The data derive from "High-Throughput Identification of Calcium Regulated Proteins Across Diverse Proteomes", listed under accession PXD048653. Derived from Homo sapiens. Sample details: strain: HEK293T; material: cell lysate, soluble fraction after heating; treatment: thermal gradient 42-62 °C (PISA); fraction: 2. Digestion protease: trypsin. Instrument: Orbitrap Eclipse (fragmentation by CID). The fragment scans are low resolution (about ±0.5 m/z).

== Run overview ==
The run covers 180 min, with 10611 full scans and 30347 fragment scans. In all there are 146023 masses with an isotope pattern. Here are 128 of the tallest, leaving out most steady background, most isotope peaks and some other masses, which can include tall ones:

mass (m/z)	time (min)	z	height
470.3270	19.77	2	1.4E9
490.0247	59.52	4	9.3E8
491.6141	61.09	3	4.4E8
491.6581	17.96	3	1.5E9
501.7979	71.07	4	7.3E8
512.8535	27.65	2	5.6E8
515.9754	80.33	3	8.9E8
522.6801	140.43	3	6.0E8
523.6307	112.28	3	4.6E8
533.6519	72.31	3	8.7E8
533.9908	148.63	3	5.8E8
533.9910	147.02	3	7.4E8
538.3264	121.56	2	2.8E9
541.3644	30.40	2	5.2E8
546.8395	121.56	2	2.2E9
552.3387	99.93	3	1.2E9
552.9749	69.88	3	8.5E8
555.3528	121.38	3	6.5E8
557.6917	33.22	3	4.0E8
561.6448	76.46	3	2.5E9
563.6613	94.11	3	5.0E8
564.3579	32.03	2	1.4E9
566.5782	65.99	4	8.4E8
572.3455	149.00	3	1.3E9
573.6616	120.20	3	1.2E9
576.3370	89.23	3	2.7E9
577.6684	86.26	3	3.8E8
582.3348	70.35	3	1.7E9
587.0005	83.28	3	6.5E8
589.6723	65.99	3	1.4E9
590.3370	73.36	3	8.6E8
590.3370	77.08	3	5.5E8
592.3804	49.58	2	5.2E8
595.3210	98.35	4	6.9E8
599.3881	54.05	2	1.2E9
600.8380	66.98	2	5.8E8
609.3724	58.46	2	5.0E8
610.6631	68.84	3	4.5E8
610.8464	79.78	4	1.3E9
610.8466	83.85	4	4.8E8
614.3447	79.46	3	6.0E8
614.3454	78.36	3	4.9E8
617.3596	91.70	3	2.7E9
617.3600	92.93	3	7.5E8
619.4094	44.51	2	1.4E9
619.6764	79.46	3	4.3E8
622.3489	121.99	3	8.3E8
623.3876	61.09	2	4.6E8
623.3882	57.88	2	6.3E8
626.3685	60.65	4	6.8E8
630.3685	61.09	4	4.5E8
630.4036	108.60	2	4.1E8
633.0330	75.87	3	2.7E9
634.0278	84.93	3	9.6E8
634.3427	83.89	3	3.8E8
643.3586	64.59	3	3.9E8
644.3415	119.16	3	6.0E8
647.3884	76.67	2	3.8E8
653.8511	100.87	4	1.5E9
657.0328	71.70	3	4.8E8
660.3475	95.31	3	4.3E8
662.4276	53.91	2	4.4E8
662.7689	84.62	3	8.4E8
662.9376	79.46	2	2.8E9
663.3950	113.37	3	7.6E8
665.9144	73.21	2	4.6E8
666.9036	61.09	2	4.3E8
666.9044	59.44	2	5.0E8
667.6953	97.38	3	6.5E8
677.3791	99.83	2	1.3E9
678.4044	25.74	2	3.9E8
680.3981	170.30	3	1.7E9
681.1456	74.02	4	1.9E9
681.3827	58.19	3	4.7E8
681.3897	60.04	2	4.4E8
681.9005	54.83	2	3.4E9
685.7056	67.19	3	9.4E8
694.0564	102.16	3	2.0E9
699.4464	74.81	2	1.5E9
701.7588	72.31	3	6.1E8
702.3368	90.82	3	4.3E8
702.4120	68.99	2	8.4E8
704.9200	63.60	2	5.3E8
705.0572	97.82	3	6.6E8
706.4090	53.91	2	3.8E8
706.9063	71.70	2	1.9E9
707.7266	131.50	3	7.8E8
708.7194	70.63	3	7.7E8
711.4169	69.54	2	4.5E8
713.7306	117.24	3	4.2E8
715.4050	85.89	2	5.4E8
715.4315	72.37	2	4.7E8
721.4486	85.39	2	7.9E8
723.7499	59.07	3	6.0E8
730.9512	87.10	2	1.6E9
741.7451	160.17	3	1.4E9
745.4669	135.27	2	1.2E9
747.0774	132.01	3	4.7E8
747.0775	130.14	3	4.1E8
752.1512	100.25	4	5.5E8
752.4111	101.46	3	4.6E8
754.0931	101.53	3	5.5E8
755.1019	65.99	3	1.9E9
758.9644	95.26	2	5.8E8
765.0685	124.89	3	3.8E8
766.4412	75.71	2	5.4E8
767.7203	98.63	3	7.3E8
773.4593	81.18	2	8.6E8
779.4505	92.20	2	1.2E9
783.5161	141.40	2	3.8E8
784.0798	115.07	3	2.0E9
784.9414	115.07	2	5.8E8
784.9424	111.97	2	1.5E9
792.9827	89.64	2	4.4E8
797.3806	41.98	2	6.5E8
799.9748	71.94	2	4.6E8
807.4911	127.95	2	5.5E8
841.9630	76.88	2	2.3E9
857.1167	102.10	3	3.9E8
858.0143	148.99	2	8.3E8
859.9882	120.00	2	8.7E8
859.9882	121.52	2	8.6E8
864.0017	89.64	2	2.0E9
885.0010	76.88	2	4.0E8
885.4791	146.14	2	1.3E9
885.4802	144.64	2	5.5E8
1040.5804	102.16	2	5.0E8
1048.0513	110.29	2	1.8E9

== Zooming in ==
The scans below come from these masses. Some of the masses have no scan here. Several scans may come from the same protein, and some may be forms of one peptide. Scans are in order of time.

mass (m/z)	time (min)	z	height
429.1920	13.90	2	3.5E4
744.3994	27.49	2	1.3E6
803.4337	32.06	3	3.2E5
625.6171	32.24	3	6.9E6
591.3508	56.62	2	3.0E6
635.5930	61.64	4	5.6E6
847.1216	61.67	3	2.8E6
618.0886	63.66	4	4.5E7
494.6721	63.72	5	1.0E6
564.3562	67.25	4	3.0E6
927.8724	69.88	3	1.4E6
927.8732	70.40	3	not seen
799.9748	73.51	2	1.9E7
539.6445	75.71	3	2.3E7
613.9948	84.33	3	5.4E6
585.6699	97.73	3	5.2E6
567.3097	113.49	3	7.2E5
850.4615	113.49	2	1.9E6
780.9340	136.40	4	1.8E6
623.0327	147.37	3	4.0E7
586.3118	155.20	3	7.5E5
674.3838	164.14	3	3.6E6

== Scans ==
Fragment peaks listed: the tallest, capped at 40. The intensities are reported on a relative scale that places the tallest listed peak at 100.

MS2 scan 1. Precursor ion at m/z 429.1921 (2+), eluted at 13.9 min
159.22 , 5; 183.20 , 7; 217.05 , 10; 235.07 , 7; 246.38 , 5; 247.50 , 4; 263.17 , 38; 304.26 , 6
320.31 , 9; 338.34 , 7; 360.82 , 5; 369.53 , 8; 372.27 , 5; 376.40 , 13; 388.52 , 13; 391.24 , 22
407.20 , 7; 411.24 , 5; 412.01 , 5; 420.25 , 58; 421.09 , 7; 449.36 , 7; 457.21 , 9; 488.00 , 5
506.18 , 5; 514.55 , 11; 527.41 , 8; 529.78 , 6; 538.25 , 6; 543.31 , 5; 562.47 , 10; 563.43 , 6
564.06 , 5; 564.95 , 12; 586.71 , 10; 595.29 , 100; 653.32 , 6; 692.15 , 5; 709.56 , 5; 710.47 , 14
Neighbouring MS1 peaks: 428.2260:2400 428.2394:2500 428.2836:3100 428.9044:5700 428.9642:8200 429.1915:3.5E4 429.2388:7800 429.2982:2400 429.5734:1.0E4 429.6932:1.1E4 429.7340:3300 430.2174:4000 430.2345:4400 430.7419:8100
Suggested sequence: not identified

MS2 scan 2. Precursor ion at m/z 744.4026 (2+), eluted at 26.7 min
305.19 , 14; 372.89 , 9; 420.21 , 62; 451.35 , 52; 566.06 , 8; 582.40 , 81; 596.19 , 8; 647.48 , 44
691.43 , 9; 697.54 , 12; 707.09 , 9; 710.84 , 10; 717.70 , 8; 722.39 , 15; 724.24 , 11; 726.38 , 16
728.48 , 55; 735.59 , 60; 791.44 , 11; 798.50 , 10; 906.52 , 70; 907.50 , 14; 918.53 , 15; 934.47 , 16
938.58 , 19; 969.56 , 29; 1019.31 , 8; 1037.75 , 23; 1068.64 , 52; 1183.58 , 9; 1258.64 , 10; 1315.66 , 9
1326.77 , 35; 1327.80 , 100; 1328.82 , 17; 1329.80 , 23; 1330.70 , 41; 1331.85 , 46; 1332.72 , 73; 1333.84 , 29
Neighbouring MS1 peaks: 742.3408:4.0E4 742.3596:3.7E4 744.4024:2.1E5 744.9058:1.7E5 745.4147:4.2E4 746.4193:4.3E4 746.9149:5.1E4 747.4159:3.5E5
Suggested sequence: (+304.21)-DVGNTDMK(+304.21) (confident, 99%)
Protein: Transcription elongation factor A protein 2 (TCEA2, Q15560)
Identified fragments:
- y1, 451.35
- y2, 582.40
- y3, 697.54
- y4, 798.50
- y6, 969.56
- y7, 1068.64
- b1, 420.21
- b5, 791.44
- b6, 906.52
- precursor-H2O 2+, 735.59
- b6 isotope, 907.50

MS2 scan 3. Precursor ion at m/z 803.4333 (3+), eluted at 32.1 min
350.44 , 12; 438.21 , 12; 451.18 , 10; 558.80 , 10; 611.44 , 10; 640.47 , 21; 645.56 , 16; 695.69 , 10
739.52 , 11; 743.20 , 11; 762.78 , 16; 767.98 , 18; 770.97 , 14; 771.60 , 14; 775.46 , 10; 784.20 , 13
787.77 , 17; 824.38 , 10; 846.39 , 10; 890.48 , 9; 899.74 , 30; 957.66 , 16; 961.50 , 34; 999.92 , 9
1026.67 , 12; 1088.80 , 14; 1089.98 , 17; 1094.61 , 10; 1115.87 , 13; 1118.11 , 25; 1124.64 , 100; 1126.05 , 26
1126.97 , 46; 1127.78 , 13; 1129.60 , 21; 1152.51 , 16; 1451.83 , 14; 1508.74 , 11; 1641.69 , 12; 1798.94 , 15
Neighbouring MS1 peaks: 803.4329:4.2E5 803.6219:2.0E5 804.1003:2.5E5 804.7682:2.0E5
Suggested sequence: (+304.21)-K(+304.21)YGPPQTC(+57.02)EQC(+57.02)K(+304.21) (confident, 99%)
Protein: Protein FAM76B (FAM76B, Q5HYJ3)
Identified fragments:
- y2, 611.44
- y3, 739.52
- y6, 1129.60
- y9, 1451.83
- y10, 1508.74
- b3, 957.66
- b6 2+, 640.47
- b8 2+, 770.97
- b10 2+, 899.74
- b10-H2O 2+, 890.48
- a4, 1026.67
- y1 or b2 2+, 451.18

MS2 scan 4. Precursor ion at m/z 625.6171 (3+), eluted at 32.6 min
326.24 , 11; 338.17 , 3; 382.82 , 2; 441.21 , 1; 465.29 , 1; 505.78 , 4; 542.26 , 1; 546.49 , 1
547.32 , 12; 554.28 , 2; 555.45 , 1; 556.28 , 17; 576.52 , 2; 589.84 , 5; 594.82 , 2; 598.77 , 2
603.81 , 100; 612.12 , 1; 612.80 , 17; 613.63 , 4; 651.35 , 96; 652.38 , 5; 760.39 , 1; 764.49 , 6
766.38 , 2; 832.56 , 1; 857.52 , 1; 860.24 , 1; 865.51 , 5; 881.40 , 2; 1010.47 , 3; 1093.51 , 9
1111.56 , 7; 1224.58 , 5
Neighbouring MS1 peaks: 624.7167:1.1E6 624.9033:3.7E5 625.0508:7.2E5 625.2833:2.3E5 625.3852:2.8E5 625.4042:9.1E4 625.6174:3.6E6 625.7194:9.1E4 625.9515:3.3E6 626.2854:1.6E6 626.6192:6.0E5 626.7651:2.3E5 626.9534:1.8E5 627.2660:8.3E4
Suggested sequence: (+304.21)-C(+57.02)GEDDETIPSEYR (confident, 99%)
Protein: Calpastatin (CAST, P20810)
Identified fragments:
- y2, 338.17
- y4, 554.28
- y6, 764.49
- y7, 865.51
- b1, 465.29
- b4, 766.38
- b5, 881.40
- b6, 1010.47
- b6 2+, 505.78
- b7, 1111.56
- b7 2+, 556.28
- b7-H2O, 1093.51
- b7-H2O 2+, 547.32
- y5 2+ or b3 2+, 326.24
- b8-H2O 2+ or y10-H2O 2+, 603.81
- y10 2+ or b8 2+, 612.80
- y5 or b3, 651.35
- y4 isotope, 555.45

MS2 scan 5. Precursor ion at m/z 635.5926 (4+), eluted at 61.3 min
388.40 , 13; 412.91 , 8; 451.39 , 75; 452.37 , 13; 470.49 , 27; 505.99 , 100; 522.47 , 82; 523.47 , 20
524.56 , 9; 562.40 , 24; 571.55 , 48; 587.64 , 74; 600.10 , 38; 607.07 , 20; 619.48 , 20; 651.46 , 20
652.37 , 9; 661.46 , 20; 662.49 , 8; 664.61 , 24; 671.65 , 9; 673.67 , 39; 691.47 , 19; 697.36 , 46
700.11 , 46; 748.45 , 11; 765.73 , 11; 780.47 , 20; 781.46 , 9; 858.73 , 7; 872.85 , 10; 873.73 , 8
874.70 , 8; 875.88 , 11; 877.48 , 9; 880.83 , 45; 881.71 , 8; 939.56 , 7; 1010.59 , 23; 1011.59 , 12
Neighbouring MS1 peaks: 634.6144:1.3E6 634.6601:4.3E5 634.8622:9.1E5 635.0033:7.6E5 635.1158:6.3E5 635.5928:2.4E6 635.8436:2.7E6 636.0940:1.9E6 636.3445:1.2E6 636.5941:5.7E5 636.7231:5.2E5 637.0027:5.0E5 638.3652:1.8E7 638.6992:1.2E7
Suggested sequence: (+304.21)-EQVYDAMGEK(+304.21)EEAK(+304.21) (confident, 99%)
Protein: Nuclear autoantigenic sperm protein (NASP, P49321)
Identified fragments:
- y1, 451.39
- y2, 522.47
- y3, 651.46
- y4, 780.47
- y5 2+, 607.07
- y6 2+, 671.65
- y7 2+, 700.11
- y8 2+, 765.73
- y10 2+, 858.73
- b2, 562.40
- b3, 661.46
- b5, 939.56
- b5 2+, 470.49
- b6, 1010.59
- b6 2+, 505.99
- b7 2+, 571.55
- b8 2+, 600.10
- b9 2+, 664.61
- b10 2+, 880.83
- y1 isotope, 452.37
- y2 isotope, 523.47
- y3 isotope, 652.37
- b3 isotope, 662.49
- y4 isotope, 781.46
- b6 isotope, 1011.59

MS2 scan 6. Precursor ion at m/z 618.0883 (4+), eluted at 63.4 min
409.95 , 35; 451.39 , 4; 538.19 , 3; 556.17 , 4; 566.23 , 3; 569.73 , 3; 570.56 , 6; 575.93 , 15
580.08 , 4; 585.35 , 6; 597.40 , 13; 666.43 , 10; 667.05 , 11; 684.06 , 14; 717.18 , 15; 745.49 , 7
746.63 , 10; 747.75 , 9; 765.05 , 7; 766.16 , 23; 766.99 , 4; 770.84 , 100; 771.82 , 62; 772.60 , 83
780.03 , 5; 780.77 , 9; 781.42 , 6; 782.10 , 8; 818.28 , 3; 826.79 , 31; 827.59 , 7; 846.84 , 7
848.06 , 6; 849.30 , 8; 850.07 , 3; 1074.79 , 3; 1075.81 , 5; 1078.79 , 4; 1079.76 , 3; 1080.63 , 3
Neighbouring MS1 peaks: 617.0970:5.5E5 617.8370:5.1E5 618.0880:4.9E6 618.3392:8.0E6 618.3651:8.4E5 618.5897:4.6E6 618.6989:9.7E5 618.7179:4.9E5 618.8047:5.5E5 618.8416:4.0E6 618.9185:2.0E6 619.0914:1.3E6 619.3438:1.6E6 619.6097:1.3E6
Suggested sequence: (+304.21)-IREDC(+57.02)C(+57.02)PGK(+304.21)PLNVFR (confident, 99%)
Protein: Leucine--tRNA ligase, cytoplasmic (LARS1, Q9P2J5)
Identified fragments:
- y6, 745.49
- y9 2+, 666.43
- y10 2+, 746.63
- y11 2+, 826.79
- b4 2+, 409.95
- b9 3+, 575.93
- b12 3+, 684.06
- b13 2+, 1074.79
- b14 3+, 766.16

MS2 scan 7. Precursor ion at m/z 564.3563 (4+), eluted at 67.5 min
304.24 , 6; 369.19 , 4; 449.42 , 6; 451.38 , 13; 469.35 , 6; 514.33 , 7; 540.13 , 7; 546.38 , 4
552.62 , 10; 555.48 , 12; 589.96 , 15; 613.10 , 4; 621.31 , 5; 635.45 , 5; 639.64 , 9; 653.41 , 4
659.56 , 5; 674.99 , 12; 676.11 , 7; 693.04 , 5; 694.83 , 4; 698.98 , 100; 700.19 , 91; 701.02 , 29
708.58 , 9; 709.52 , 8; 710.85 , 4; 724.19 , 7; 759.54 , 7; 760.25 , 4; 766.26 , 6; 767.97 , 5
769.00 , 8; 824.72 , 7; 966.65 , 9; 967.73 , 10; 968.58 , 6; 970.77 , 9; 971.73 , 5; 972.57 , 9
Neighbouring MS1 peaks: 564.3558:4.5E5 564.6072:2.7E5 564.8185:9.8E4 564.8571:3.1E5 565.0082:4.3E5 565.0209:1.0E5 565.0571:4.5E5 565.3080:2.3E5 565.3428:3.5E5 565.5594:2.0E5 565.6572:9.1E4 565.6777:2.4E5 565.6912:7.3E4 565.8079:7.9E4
Suggested sequence: (+304.21)-K(+304.21)AEAAVVAVAEK(+304.21)R (confident, 99%)
Protein: Selenoprotein H (SELENOH, Q8IZQ5)
Identified fragments:
- y2 2+, 304.24
- y10 2+, 659.56
- y12 2+, 759.54
- b3 2+, 469.35
- b6 2+, 589.96
- b7 2+, 639.64
- b8 2+, 674.99
- b11 2+, 824.72

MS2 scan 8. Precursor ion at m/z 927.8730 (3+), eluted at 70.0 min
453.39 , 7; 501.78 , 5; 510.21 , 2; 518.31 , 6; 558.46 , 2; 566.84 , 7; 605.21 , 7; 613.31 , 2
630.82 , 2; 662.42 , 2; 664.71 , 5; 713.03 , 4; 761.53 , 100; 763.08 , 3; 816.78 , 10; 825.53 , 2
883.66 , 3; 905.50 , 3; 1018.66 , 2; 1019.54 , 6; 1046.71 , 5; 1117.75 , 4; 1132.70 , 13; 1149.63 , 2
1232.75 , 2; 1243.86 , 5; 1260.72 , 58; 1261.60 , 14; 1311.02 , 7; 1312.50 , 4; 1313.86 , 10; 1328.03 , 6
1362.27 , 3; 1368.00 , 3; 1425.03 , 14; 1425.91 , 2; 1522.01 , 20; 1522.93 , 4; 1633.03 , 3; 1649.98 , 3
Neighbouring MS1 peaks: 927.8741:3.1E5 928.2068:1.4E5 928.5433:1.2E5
Suggested sequence: (+304.21)-AAASGNENIQPPPLAYK(+304.21)K(+304.21) (confident, 99%)
Protein: Rab3 GTPase-activating protein non-catalytic subunit (RAB3GAP2, Q9H2M9)
Identified fragments:
- y2, 883.66
- y3, 1046.71
- y4, 1117.75
- y6, 1328.03
- y6 2+, 664.71
- y7, 1425.03
- y7 2+, 713.03
- y8, 1522.01
- y8 2+, 761.53
- y9, 1649.98
- y9 2+, 825.53
- b3, 518.31
- b5, 662.42
- b7, 905.50
- b8, 1019.54
- b9 2+, 566.84
- b10, 1260.72
- y9-NH3, 1633.03
- y9-H2O 2+, 816.78
- b9 or y15 2+, 1132.70
- b10 isotope, 1261.60
- y7 isotope, 1425.91
- y8 isotope, 1522.93

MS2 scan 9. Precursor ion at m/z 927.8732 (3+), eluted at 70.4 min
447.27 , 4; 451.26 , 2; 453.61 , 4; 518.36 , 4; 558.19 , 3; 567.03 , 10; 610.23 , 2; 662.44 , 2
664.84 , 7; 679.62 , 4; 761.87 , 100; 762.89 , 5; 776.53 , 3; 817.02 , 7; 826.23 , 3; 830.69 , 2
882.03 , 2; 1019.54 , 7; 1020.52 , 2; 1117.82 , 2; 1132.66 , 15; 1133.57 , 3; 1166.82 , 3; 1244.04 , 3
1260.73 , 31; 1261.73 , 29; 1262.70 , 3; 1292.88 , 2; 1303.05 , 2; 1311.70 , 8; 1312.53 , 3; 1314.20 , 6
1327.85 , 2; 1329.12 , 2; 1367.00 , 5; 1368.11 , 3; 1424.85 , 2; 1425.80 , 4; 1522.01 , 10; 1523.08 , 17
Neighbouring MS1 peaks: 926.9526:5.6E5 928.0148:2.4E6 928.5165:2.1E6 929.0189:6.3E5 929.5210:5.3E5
Same precursor as scan 8 and at about the same time. The peaks in common include that scan's b8, b9 2+, b10, y4, y6, y7, y8 and y8 2+.
Suggested sequence: (+304.21)-AAASGNENIQPPPLAYK(+304.21)K(+304.21) (confident, 99%)
Protein: Rab3 GTPase-activating protein non-catalytic subunit (RAB3GAP2, Q9H2M9)
Identified fragments:
- y1, 451.26
- y4, 1117.82
- y6, 1327.85
- y7, 1424.85
- y8, 1522.01
- y8 2+, 761.87
- y10 2+, 882.03
- b2, 447.27
- b3, 518.36
- b5, 662.44
- b8, 1019.54
- b9 2+, 567.03
- b10, 1260.73
- b11 2+, 679.62
- b9 or y15 2+, 1132.66
- b8 isotope, 1020.52
- b10 isotope, 1261.73

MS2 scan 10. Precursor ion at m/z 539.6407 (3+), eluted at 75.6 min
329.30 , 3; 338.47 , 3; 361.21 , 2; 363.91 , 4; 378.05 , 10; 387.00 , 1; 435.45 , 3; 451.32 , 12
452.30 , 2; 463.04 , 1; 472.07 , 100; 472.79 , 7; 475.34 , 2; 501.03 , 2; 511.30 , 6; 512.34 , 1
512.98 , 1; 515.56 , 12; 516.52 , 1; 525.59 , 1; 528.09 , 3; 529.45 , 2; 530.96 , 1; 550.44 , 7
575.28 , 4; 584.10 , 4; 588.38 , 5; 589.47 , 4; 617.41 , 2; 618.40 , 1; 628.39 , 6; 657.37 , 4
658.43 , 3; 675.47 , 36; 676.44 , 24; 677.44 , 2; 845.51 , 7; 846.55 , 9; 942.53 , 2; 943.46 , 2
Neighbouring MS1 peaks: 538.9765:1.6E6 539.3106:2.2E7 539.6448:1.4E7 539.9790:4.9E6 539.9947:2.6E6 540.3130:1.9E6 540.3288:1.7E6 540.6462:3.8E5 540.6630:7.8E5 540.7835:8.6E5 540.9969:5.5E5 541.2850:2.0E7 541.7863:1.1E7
Suggested sequence: (+304.21)-GLLSPPMGQSGLR (confident, 99%)
Protein: B-cell CLL/lymphoma 9-like protein (BCL9L, Q86UU0)
Identified fragments:
- y6, 617.41
- y8, 845.51
- y9, 942.53
- y9 2+, 472.07
- y10 2+, 515.56
- b3, 588.38
- b4, 675.47
- b6 2+, 435.45
- b7 2+, 501.03
- b8 2+, 529.45
- y6 isotope, 618.40

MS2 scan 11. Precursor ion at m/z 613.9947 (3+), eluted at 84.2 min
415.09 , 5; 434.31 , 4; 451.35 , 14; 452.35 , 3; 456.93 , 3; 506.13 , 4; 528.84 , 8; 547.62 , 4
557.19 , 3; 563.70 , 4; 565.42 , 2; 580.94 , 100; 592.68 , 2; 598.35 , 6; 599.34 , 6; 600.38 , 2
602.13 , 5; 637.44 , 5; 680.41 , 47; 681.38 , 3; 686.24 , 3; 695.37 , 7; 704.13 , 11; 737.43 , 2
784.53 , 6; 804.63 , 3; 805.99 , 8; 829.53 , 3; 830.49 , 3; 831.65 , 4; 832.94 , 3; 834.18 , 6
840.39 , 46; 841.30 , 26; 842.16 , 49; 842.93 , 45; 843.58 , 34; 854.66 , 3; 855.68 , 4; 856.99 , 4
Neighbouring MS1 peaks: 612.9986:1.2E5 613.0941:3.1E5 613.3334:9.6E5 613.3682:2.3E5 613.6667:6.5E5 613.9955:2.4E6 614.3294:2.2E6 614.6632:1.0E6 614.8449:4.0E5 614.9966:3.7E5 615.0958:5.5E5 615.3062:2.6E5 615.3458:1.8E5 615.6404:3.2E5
Suggested sequence: (+304.21)-EMDGYRFWK(+304.21) (probable, 95%)
Protein: UDP-glucose:glycoprotein glucosyltransferase 1 (UGGT1, Q9NYU2) (or a close relative)
Identified fragments:
- y1, 451.35
- y2, 637.44
- y3, 784.53
- y6 2+, 580.94
- y8 2+, 704.13
- b2, 565.42
- b3, 680.41
- b4, 737.43
- b6 2+, 528.84
- y1 isotope, 452.35
- b3 isotope, 681.38

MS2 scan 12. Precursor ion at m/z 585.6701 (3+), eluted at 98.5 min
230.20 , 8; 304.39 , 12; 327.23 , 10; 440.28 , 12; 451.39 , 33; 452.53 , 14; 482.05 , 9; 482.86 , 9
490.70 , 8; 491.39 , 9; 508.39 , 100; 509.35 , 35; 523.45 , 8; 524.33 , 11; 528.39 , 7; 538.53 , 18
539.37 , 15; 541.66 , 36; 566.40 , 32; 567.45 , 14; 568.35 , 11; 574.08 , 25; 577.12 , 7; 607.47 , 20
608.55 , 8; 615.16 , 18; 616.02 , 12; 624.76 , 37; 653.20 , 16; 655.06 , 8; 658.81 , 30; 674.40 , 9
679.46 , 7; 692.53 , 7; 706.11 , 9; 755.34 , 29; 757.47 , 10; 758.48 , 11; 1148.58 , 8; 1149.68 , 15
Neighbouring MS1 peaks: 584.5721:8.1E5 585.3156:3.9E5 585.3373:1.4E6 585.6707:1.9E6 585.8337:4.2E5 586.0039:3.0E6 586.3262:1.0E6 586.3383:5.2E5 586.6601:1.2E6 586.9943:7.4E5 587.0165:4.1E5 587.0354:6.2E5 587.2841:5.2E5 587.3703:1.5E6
Suggested sequence: VNLLSFTGSTQVGK(+304.21) (confident, 99%)
Protein: Alpha-aminoadipic semialdehyde dehydrogenase (ALDH7A1, P49419)
Identified fragments:
- y1, 451.39
- y2, 508.39
- y3, 607.47
- y3 2+, 304.39
- y7 2+, 490.70
- y8 2+, 541.66
- y9 2+, 615.16
- y10 2+, 658.81
- b3, 327.23
- b4, 440.28
- b6, 674.40
- b11, 1148.58
- b12 2+, 624.76
- b13 2+, 653.20
- y7-H2O 2+, 482.05
- y11-H2O 2+, 706.11
- b7-H2O, 757.47
- b7-NH3, 758.48
- y2 isotope, 509.35
- y3 isotope, 608.55

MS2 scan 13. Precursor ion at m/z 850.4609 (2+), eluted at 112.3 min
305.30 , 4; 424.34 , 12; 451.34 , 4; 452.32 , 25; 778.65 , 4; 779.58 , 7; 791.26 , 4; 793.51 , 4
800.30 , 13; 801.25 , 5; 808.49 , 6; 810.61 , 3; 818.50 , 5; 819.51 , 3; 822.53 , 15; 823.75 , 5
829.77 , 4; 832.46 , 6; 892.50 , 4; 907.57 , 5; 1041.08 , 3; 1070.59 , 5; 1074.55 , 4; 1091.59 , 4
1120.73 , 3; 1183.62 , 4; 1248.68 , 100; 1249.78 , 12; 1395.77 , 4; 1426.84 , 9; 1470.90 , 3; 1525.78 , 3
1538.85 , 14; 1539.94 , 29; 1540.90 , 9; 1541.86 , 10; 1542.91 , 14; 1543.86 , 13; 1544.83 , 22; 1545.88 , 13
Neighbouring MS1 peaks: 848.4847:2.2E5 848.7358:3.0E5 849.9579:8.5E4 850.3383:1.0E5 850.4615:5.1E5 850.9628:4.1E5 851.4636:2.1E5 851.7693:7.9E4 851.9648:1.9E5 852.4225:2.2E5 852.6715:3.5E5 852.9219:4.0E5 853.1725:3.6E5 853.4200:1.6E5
Suggested sequence: (+304.21)-FPC(+57.02)VVYINEVR (confident, 99%)
Protein: Protein virilizer homolog (VIRMA, Q69YN4)
Identified fragments:
- y6, 793.51
- y7, 892.50
- y10, 1248.68
- b1, 452.32
- b4, 808.49
- b5, 907.57
- b6, 1070.59
- b7, 1183.62
- b9, 1426.84
- b10, 1525.78
- a1, 424.34
- y10 isotope, 1249.78

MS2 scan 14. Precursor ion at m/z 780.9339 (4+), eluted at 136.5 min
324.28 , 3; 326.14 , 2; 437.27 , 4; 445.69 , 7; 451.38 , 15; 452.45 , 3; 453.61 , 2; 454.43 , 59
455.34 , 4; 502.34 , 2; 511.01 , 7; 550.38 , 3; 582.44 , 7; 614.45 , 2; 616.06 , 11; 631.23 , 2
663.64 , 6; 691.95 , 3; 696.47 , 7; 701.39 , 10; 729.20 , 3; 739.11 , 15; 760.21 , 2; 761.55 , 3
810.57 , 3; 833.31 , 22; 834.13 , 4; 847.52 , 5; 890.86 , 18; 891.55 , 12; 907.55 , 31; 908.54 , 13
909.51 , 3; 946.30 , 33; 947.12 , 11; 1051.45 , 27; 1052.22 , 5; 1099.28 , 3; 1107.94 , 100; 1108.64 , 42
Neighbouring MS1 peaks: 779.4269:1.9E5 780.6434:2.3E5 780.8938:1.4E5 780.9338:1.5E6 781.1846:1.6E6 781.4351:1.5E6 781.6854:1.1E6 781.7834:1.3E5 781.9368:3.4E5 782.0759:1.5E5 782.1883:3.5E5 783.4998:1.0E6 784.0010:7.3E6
Suggested sequence: (+304.21)-VPLFPENGLHQQPEPLLPNNMK(+304.21) (probable, 90%)
Protein: NEDD4-binding protein 1 (N4BP1, O75113)
Identified fragments:
- y1, 451.38
- y2, 582.44
- y3, 696.47
- y4, 810.57
- y5, 907.55
- y5 2+, 454.43
- y6 2+, 511.01
- y8 2+, 616.06
- y10 2+, 729.20
- b3, 614.45
- b4, 761.55
- b12 2+, 833.31
- b14 2+, 946.30
- b16 2+, 1051.45
- b17 2+, 1107.94
- y1 isotope, 452.45
- y5 isotope, 908.54

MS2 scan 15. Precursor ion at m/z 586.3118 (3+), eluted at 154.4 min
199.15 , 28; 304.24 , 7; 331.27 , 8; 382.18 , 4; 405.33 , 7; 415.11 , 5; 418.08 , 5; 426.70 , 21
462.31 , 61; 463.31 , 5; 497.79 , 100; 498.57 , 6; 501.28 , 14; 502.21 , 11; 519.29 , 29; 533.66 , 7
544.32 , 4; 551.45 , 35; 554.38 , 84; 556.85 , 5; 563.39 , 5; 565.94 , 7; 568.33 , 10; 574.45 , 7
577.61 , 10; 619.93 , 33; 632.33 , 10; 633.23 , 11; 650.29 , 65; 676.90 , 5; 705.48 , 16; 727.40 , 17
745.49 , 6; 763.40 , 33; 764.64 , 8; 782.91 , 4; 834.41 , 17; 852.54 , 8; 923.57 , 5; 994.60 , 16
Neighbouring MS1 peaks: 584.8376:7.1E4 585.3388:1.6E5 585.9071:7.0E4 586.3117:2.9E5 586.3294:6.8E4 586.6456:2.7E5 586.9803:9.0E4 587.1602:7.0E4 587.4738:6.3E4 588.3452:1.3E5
Suggested sequence: (+304.21)-ALSEFAALMNTER (confident, 99%)
Protein: CD109 antigen (CD109, Q6YHK3)
Identified fragments:
- y2, 304.24
- y3, 405.33
- y4, 519.29
- y5, 650.29
- y6, 763.40
- y6 2+, 382.18
- y7, 834.41
- b4, 705.48
- b5, 852.54
- b6, 923.57
- b6 2+, 462.31
- b7, 994.60
- b7 2+, 497.79
- b8 2+, 554.38
- b9 2+, 619.93
- b10 2+, 676.90
- b11 2+, 727.40
- y4-H2O, 501.28
- y5-H2O, 632.33
- y5-NH3, 633.23
- y6-H2O, 745.49
- b12-H2O 2+, 782.91

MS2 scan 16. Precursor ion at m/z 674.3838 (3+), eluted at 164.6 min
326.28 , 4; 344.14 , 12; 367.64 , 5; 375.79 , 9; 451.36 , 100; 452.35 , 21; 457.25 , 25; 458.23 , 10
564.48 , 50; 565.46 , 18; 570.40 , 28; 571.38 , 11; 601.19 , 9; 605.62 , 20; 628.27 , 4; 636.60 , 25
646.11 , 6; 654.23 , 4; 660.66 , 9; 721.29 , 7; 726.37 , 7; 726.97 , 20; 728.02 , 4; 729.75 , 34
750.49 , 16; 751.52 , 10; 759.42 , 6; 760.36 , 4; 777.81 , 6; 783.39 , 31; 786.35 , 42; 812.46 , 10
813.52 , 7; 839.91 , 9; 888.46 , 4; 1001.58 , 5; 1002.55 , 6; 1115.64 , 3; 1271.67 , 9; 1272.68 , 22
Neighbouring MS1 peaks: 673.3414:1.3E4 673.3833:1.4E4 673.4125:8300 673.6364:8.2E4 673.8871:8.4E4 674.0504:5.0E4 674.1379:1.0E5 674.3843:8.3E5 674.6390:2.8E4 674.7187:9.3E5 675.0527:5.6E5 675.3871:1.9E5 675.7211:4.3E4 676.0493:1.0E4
Suggested sequence: (+42.01)-STLLINQPQYAWLK(+304.21) (confident, 99%)
Protein: Alpha-aminoadipic semialdehyde dehydrogenase (ALDH7A1, P49419)
Identified fragments:
- y1, 451.36
- y2, 564.48
- y3, 750.49
- y3 2+, 375.79
- y7 2+, 605.62
- y9 2+, 726.37
- y10 2+, 783.39
- y11 2+, 839.91
- b3, 344.14
- b4, 457.25
- b5, 570.40
- b7, 812.46
- b10 2+, 601.19
- b11, 1271.67
- b11 2+, 636.60
- b12 2+, 729.75
- b13 2+, 786.35
- b3-H2O, 326.28
- y1 isotope, 452.35
- b4 isotope, 458.23
- y2 isotope, 565.46
- b5 isotope, 571.38
- y3 isotope, 751.52
- b7 isotope, 813.52

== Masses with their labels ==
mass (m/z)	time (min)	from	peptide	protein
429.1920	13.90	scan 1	no label	-
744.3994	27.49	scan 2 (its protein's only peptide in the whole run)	(+304.21)-DVGNTDMK(+304.21)	TCEA2 (rests on one peptide)
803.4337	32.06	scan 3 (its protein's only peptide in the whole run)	(+304.21)-K(+304.21)YGPPQTC(+57.02)EQC(+57.02)K(+304.21)	FAM76B (rests on one peptide)
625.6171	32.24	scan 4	(+304.21)-C(+57.02)GEDDETIPSEYR	CAST
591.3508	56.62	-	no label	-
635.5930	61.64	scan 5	(+304.21)-EQVYDAMGEK(+304.21)EEAK(+304.21)	NASP
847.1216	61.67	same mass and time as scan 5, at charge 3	(+304.21)-EQVYDAMGEK(+304.21)EEAK(+304.21)	NASP
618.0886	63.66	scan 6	(+304.21)-IREDC(+57.02)C(+57.02)PGK(+304.21)PLNVFR	LARS1
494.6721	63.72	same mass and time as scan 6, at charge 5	(+304.21)-IREDC(+57.02)C(+57.02)PGK(+304.21)PLNVFR	LARS1
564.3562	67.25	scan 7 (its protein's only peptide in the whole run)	(+304.21)-K(+304.21)AEAAVVAVAEK(+304.21)R	SELENOH (rests on one peptide)
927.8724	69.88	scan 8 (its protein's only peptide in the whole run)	(+304.21)-AAASGNENIQPPPLAYK(+304.21)K(+304.21)	RAB3GAP2 (rests on one peptide)
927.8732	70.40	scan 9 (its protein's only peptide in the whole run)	(+304.21)-AAASGNENIQPPPLAYK(+304.21)K(+304.21)	RAB3GAP2 (rests on one peptide)
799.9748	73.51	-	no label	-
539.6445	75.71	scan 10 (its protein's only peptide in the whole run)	(+304.21)-GLLSPPMGQSGLR	BCL9L (rests on one peptide)
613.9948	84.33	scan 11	(+304.21)-EMDGYRFWK(+304.21)	UGGT1 (or a close relative)
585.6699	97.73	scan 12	VNLLSFTGSTQVGK(+304.21)	ALDH7A1
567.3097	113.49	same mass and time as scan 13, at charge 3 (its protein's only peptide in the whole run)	(+304.21)-FPC(+57.02)VVYINEVR	VIRMA (rests on one peptide)
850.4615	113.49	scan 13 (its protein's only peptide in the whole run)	(+304.21)-FPC(+57.02)VVYINEVR	VIRMA (rests on one peptide)
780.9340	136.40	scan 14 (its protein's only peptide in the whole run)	(+304.21)-VPLFPENGLHQQPEPLLPNNMK(+304.21)	N4BP1 (rests on one peptide)
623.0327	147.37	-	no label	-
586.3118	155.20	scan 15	(+304.21)-ALSEFAALMNTER	CD109
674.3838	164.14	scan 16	(+42.01)-STLLINQPQYAWLK(+304.21)	ALDH7A1

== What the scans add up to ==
- Scans 12 and 16: 2 peptides of Alpha-aminoadipic semialdehyde dehydrogenase (ALDH7A1, P49419). These scans cover residues 30-43 and 267-280 of its 539 residues.